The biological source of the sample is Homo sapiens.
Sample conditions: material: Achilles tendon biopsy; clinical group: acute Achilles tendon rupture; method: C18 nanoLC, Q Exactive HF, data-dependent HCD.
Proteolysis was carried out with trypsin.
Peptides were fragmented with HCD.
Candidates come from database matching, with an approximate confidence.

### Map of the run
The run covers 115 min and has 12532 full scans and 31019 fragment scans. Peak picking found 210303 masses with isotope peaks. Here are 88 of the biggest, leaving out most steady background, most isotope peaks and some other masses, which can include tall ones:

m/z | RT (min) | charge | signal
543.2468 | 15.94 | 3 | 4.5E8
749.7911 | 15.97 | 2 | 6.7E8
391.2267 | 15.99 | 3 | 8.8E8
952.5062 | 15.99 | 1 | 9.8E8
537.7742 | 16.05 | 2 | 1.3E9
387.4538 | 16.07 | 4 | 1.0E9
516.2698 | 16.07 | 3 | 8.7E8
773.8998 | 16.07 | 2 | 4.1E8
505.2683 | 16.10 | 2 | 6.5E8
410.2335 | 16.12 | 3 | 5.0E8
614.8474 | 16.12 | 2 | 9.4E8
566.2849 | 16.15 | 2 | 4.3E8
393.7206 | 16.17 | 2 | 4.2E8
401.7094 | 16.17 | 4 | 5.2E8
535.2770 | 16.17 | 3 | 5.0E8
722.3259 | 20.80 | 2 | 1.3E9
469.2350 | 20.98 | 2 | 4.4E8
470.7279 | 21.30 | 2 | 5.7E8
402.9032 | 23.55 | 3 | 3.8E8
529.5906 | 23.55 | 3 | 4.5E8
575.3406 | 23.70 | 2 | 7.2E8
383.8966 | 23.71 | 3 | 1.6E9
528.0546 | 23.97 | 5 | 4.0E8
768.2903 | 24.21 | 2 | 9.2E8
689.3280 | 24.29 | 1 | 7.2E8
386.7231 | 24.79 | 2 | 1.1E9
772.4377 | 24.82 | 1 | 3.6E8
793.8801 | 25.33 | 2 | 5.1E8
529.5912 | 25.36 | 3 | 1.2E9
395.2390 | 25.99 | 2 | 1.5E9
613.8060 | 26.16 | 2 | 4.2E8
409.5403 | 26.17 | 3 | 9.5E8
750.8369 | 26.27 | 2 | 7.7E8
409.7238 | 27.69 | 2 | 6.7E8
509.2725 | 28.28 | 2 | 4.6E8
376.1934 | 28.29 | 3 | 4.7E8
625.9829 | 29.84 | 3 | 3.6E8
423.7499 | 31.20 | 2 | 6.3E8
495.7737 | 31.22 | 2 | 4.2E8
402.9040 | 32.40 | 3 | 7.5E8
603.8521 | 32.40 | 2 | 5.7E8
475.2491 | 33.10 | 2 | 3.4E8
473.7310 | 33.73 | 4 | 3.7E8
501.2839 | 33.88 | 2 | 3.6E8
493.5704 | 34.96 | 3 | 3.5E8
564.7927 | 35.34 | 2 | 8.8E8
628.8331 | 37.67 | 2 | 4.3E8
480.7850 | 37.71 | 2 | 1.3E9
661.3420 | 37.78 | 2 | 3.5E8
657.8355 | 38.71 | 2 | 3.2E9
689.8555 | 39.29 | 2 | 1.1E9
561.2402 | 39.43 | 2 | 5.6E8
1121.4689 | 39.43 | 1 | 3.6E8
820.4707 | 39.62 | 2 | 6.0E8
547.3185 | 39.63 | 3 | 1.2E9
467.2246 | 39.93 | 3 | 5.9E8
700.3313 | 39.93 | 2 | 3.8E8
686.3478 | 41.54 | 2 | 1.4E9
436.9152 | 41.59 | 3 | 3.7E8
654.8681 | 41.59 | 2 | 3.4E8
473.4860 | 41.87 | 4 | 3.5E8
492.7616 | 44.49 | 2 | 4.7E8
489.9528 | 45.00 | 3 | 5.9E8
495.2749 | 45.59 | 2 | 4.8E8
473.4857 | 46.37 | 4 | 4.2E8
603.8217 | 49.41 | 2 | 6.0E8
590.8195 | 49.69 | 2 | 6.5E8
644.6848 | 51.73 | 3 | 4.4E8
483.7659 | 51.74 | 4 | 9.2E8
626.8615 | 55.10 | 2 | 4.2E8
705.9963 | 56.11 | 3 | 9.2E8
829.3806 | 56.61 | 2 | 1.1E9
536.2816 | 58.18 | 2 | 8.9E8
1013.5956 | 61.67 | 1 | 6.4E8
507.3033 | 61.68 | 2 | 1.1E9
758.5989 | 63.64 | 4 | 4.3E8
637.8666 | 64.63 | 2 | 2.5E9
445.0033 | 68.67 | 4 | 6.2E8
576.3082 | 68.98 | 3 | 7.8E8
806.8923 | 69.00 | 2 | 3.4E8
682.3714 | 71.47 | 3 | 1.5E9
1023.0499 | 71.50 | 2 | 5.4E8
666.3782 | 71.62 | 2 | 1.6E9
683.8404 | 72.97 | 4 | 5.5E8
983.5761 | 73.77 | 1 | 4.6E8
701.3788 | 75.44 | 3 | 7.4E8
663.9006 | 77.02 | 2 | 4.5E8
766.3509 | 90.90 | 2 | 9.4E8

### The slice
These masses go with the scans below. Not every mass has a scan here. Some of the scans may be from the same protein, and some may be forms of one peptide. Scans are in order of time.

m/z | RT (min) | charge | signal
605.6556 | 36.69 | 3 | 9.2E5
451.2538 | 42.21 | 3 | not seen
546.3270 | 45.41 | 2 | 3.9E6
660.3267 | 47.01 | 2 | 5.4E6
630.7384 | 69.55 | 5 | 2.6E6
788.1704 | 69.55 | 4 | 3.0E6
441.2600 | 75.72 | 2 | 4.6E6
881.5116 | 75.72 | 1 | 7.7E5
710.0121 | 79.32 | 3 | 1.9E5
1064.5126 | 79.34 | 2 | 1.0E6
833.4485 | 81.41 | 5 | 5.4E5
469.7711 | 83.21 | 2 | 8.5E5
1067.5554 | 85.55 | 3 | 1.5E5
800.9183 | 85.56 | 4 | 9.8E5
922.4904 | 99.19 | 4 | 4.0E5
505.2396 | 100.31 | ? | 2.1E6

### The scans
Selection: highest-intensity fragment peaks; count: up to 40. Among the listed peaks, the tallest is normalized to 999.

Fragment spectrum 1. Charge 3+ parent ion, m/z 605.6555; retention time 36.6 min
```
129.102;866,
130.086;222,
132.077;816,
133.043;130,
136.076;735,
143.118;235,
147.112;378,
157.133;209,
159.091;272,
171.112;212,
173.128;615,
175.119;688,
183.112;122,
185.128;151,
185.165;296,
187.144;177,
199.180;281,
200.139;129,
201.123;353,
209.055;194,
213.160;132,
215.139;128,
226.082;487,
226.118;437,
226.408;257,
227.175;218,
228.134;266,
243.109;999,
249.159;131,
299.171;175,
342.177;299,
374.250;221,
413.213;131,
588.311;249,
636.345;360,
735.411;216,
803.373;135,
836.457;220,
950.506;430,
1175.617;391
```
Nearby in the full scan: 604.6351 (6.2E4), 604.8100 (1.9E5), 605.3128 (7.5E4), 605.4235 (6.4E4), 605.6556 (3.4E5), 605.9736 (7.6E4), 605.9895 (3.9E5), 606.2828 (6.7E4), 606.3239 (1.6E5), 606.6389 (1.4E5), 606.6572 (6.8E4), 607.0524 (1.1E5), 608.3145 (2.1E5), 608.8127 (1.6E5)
Identified fragments: {"y1+": 175.119, "y3+": 374.250, "y5+": 636.345, "y6+": 735.411, "y7+": 836.457, "y8+": 950.506, "y10+": 1175.617, "y10++": 588.311, "b2+": 243.109, "b3+": 342.177, "b4+": 413.213, "b2-NH3+": 226.082, "internal QVA": 299.171}
Potential peptides:
- NQVALNPQNTVFDAKR, confident
From: Heat shock 70 kDa protein 1A (HSPA1A, P0DMV8)

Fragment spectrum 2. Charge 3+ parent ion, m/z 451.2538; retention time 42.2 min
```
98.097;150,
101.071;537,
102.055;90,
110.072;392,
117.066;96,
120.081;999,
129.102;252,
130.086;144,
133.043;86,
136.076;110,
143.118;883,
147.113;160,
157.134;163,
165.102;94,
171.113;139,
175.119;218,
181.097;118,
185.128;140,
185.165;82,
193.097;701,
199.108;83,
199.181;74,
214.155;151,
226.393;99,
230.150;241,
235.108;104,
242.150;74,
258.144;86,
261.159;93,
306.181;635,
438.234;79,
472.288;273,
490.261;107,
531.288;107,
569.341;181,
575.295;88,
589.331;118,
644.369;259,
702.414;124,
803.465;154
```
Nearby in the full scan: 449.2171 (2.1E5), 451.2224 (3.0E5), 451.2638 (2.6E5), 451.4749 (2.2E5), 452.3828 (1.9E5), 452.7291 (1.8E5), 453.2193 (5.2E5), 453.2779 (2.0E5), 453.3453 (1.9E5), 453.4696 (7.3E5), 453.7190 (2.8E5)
Identified fragments: {"y1+": 175.119, "y4+": 472.288, "y5+": 569.341, "b2+": 171.113, "a2+": 143.118, "imm. H": 110.072, "imm. F": 120.081}
Potential peptides:
- GIH[+57.0215]TLGFPPTVR, unlikely
- [+57.0215]-GIHTLGFPPTVR, unlikely
The fragments leave the site open.
From: Stromelysin-1 (MMP3, P08254), if the peptide is right

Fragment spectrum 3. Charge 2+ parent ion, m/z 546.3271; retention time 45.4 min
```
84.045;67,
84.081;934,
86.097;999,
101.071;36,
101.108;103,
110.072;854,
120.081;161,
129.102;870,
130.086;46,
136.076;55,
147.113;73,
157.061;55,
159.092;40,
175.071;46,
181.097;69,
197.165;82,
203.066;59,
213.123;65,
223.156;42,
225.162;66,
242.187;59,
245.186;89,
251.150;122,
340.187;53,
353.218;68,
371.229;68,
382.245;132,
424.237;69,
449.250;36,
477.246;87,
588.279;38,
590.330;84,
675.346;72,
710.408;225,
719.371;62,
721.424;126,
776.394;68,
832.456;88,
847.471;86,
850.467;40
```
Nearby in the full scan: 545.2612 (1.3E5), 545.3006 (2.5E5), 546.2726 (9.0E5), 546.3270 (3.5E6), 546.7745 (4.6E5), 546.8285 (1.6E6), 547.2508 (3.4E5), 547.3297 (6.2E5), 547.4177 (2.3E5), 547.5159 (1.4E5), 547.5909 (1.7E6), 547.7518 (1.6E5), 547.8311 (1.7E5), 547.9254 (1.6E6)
Identified fragments: {"y2+": 245.186, "y3+": 382.245, "y6+": 721.424, "y7+": 850.467, "b2+": 242.187, "b3+": 371.229, "b6+": 710.408, "b7+": 847.471, "b7++": 424.237, "y7-H2O+": 832.456, "b2-NH3+": 225.162, "b3-H2O+": 353.218, "a1+": 101.108, "internal LH-CO": 223.156, "internal LH": 251.150, "internal LEP": 340.187, "internal PELH": 477.246, "internal PELHL": 590.330, "imm. E-H2O": 84.045, "imm. K-NH3": 84.081, "imm. L/I": 86.097, "imm. H": 110.072}
Potential peptides:
- KLEPELHLI, probable
From: Stromelysin-1 (MMP3, P08254)

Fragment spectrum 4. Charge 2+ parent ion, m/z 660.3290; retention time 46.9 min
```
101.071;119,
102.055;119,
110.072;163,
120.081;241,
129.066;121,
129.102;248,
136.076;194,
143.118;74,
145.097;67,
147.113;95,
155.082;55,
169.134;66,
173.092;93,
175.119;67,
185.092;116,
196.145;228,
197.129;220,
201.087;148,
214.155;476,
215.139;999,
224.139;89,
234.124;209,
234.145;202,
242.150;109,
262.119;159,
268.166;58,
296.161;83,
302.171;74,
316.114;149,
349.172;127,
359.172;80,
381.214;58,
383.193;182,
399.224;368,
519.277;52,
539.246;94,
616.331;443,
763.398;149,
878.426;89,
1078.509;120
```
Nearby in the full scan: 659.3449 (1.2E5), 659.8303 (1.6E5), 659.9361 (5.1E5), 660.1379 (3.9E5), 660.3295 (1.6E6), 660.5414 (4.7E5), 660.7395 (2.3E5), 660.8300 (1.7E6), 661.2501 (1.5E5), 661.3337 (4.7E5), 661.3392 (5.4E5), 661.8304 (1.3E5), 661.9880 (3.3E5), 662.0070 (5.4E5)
Identified fragments: {"y1+": 147.113, "y2+": 234.145, "y3+": 349.172, "y5+": 519.277, "y6+": 616.331, "y7+": 763.398, "y8+": 878.426, "y10+": 1078.509, "b2+": 242.150, "y1-H2O+": 129.102, "b2-H2O+": 224.139, "b3-NH3+": 296.161, "b5-H2O+": 539.246, "a1+": 101.071, "a2+": 214.155, "internal PGI": 268.166, "internal AED": 316.114, "internal PGID": 383.193, "imm. E": 102.055, "imm. F": 120.081}
Potential peptides:
- QIAEDFPGIDSK, confident
From: Stromelysin-1 (MMP3, P08254)

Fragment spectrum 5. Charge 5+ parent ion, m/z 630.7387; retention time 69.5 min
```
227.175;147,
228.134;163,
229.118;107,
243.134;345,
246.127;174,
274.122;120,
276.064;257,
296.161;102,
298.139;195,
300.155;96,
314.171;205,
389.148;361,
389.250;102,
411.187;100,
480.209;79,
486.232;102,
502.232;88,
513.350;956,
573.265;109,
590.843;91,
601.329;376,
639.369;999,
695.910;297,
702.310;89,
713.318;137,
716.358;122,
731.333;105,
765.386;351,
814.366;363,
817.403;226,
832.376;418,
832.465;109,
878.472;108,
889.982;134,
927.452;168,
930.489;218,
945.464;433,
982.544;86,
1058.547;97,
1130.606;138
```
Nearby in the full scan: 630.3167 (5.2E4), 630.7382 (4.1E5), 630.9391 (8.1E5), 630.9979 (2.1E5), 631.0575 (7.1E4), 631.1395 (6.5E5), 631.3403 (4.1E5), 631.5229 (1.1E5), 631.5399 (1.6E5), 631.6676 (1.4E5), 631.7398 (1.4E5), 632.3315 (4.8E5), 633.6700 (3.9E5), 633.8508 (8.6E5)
Identified fragments: {"y4+": 513.350, "y10++": 590.843, "y11++": 639.369, "y12++": 695.910, "y14++": 832.465, "y15++": 889.982, "b5+": 486.232, "b6+": 573.265, "b8+": 731.333, "b9+": 832.376, "b10+": 945.464, "b11+": 1058.547, "b8-H2O+": 713.318, "b9-H2O+": 814.366, "b10-H2O+": 927.452, "internal LL": 227.175, "internal LD": 229.118, "internal LE": 243.134, "internal C[+57.0215]I-CO": 246.127, "internal C[+57.0215]I": 274.122, "internal DC[+57.0215]": 276.064, "internal PPT": 296.161, "internal ALD": 300.155, "internal LEA": 314.171, "internal LDC[+57.0215]": 389.148, "internal LDC[+57.0215]I": 502.232}
Potential peptides:
- KDGNASGTTLLEALDC[+57.0215]ILPPTRPTDKPLR, probable
From: Elongation factor 1-alpha 1 (EEF1A1, P68104) (or a close relative)

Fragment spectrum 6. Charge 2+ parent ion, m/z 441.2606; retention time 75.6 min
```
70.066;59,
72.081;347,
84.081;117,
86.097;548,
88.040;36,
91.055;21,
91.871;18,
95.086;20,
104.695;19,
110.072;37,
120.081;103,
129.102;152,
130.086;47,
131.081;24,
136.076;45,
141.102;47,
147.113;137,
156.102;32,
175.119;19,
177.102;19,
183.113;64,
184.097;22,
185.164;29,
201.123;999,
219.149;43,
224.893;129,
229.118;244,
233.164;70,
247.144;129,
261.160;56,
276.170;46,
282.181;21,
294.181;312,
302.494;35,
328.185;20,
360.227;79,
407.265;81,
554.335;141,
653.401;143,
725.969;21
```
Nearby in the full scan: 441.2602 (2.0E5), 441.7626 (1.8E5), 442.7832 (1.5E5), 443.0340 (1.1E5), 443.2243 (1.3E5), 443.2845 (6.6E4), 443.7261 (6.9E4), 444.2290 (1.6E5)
Identified fragments: {"y1+": 147.113, "y2+": 294.181, "y3+": 407.265, "y4+": 554.335, "y5+": 653.401, "b2+": 229.118, "b3+": 328.185, "y1-H2O+": 129.102, "y1-NH3+": 130.086, "y2-H2O+": 276.170, "a1+": 88.040, "a2+": 201.123, "internal VF-CO": 219.149, "internal FI-CO": 233.164, "internal VF": 247.144, "internal FI": 261.160, "internal LVF": 360.227, "imm. V": 72.081, "imm. K-NH3": 84.081, "imm. L/I": 86.097, "imm. F": 120.081}
Potential peptides:
- DLVFIFK, confident
From: Stromelysin-1 (MMP3, P08254)

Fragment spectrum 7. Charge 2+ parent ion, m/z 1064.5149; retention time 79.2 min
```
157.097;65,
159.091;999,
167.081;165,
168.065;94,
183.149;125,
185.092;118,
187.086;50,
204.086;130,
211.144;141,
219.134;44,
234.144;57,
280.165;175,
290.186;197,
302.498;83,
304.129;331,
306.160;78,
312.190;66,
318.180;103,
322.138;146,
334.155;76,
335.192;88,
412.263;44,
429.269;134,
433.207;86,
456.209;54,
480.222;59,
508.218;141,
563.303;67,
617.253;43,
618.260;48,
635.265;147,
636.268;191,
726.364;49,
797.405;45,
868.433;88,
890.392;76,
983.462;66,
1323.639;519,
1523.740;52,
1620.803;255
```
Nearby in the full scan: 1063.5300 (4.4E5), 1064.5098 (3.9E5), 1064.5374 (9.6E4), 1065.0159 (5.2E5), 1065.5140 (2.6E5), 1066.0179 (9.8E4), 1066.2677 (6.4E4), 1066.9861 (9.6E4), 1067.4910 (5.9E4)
Identified fragments: {"y2+": 234.144, "y3+": 335.192, "y5+": 563.303, "y6+": 726.364, "y7+": 797.405, "y8+": 868.433, "y9+": 983.462, "y13+": 1323.639, "y15+": 1523.740, "y16+": 1620.803, "b3+": 322.138, "b4+": 508.218, "b3-H2O+": 304.129, "a4+": 480.222, "internal GV": 157.097, "internal PS-H2O": 167.081, "internal LP-CO": 183.149, "internal PS": 185.092, "internal LP": 211.144, "internal FW-CO": 306.160, "internal FW": 334.155, "internal PSGVD": 456.209, "imm. W": 159.091}
Potential peptides:
- SSFWPSLPSGVDAAYEVTSK, confident
From: Stromelysin-1 (MMP3, P08254)

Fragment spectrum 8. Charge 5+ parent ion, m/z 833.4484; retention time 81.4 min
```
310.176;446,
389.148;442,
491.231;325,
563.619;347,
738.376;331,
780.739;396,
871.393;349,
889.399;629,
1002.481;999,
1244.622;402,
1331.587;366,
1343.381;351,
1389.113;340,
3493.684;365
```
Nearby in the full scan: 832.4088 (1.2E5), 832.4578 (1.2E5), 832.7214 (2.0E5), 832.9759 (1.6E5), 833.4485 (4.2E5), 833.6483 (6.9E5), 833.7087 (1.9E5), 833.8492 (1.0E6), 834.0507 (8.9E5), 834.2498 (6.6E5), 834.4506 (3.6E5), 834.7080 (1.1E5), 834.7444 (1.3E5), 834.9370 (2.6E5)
Identified fragments: {"y2+": 310.176, "b9+": 889.399, "b10+": 1002.481, "b12+": 1244.622, "b9-H2O+": 871.393, "internal LDC[+57.0215]": 389.148}
Potential peptides:
- [+57.0215]-KDGNASGTTLLEALDC[+57.0215]ILPPTRPTDKPLRLPLQDVYK, unlikely
- K[+57.0215]DGNASGTTLLEALDC[+57.0215]ILPPTRPTDKPLRLPLQDVYK, unlikely
The fragments leave the site open.
From: Elongation factor 1-alpha 1 (EEF1A1, P68104) (or a close relative), if the peptide is right

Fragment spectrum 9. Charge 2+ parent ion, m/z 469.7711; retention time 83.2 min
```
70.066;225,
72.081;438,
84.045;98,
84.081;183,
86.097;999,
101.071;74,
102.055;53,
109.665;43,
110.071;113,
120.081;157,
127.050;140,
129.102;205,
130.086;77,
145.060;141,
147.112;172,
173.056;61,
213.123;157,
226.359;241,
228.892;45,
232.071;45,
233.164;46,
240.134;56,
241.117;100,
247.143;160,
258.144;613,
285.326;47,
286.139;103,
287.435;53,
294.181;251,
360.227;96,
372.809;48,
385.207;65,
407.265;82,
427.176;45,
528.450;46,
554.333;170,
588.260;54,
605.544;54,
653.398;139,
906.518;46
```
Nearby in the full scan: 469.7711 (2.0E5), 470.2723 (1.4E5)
Compared with scan 6, the neutral mass is about 57.02 Da heavier. Recurring here: that scan's y1+, y2+, y3+, y4+ and y5+. Shifted by that mass: scan 6's b2+ to 286.139, b3+ to 385.207.
Identified fragments: {"y1+": 147.112, "y2+": 294.181, "y3+": 407.265, "y4+": 554.333, "y5+": 653.398, "b1+": 173.056, "b2+": 286.139, "b3+": 385.207, "y1-H2O+": 129.102, "y1-NH3+": 130.086, "a1+": 145.060, "a2+": 258.144, "internal VF": 247.143, "internal LVF": 360.227, "imm. V": 72.081, "imm. K-NH3": 84.081, "imm. L/I": 86.097, "imm. F": 120.081}
Potential peptides:
- [+57.0215]-DLVFIFK, probable
- D[+57.0215]LVFIFK, unlikely
The fragments leave the site open.
From: Stromelysin-1 (MMP3, P08254)

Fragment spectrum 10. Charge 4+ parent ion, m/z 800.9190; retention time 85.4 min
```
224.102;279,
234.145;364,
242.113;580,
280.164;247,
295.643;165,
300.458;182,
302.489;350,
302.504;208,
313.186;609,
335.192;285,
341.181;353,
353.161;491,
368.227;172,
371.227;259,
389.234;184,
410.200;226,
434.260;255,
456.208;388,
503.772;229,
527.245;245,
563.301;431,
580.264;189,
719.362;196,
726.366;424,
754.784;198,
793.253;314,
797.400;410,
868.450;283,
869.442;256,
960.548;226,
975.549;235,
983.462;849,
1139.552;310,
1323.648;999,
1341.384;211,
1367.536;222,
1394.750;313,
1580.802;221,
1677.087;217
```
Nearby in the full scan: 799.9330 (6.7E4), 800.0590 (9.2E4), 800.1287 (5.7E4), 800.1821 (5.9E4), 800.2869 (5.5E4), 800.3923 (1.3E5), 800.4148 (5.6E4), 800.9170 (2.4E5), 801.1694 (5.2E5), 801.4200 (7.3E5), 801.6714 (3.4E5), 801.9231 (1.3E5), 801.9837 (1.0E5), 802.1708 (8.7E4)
Against scan 7, this peptide measures about 1072.63 Da heavier. The peaks in common include that scan's y2+, y3+, y5+, y6+, y7+, y9+ and y13+. Shifted by that mass: scan 7's b3+ to 1394.750 (b12+ here).
Identified fragments: {"y2+": 234.145, "y3+": 335.192, "y4+": 434.260, "y5+": 563.301, "y6+": 726.366, "y7+": 797.400, "y9+": 983.462, "y11+": 1139.552, "y13+": 1323.648, "b3+": 371.227, "b8+": 960.548, "b12+": 1394.750, "internal PSG-H2O": 224.102, "internal PSG": 242.113, "internal PSGV": 341.181, "internal PSGVD": 456.208, "internal PSGVDA": 527.245}
Potential peptides:
- KLEPELHLISSFWPSLPSGVDAAYEVTSK, probable
From: Stromelysin-1 (MMP3, P08254)

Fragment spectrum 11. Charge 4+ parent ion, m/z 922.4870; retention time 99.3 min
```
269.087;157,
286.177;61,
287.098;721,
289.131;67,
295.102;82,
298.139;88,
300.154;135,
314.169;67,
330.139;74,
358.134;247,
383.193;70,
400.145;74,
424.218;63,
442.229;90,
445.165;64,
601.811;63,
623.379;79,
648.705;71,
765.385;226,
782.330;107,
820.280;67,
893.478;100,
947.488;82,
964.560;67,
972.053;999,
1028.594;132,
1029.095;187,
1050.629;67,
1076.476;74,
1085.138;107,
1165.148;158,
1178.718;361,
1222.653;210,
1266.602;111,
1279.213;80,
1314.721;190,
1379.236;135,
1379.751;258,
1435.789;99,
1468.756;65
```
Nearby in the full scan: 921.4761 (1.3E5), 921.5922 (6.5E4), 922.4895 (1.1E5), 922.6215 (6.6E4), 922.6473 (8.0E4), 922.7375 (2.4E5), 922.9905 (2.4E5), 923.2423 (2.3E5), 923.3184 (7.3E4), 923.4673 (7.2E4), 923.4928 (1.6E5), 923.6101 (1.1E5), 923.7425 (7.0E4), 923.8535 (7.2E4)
Identified fragments: {"y9+": 1050.629, "y10+": 1178.718, "y17++": 972.053, "y18++": 1028.594, "y19++": 1085.138, "y20++": 1165.148, "y21++": 1222.653, "y22++": 1279.213, "y23++": 1314.721, "y24++": 1379.236, "y25++": 1435.789, "b3+": 287.098, "b4+": 358.134, "b5+": 445.165, "b3-H2O+": 269.087, "a4+": 330.139, "internal ALD": 300.154, "internal LEA": 314.169, "internal PTDK": 442.229, "y18++ isotope": 1029.095}
Potential peptides:
- DGNASGTTLLEALDC[+57.0215]ILPPTRPTDKPLRLPLQDV, probable
From: Elongation factor 1-alpha 1 (EEF1A1, P68104) (or a close relative)

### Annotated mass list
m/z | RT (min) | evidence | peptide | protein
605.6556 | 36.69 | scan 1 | NQVALNPQNTVFDAKR | HSPA1A
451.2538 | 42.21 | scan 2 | GIH[+57.0215]TLGFPPTVR (only a guess) | MMP3, if the peptide is right
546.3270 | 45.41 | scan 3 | KLEPELHLI | MMP3
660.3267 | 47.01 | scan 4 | QIAEDFPGIDSK | MMP3
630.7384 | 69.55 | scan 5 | KDGNASGTTLLEALDC[+57.0215]ILPPTRPTDKPLR | EEF1A1 (or a close relative)
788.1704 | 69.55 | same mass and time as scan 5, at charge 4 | KDGNASGTTLLEALDC[+57.0215]ILPPTRPTDKPLR | EEF1A1 (or a close relative)
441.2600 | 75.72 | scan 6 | DLVFIFK | MMP3
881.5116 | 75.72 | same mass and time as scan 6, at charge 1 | DLVFIFK | MMP3
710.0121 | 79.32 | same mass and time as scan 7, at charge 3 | SSFWPSLPSGVDAAYEVTSK | MMP3
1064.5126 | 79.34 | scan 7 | SSFWPSLPSGVDAAYEVTSK | MMP3
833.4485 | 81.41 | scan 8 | [+57.0215]-KDGNASGTTLLEALDC[+57.0215]ILPPTRPTDKPLRLPLQDVYK (only a guess) | EEF1A1 (or a close relative), if the peptide is right
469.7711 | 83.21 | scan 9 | [+57.0215]-DLVFIFK (site uncertain) | MMP3
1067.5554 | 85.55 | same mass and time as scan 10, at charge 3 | KLEPELHLISSFWPSLPSGVDAAYEVTSK | MMP3
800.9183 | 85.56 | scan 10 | KLEPELHLISSFWPSLPSGVDAAYEVTSK | MMP3
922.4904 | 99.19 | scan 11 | DGNASGTTLLEALDC[+57.0215]ILPPTRPTDKPLRLPLQDV | EEF1A1 (or a close relative)
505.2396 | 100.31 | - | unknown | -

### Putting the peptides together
- Scans 3, 4, 6, 7, 9 and 10: 5 peptides of Stromelysin-1 (MMP3, P08254). These scans cover residues 321-356 and 425-436 of its 477 residues. Scan 2 may belong here too.
- Scans 5 and 11: 2 peptides of Elongation factor 1-alpha 1 (EEF1A1, P68104). These scans cover residues 219-253 of its 462 residues. Each could also come from a close relative. Scan 8 may belong here too.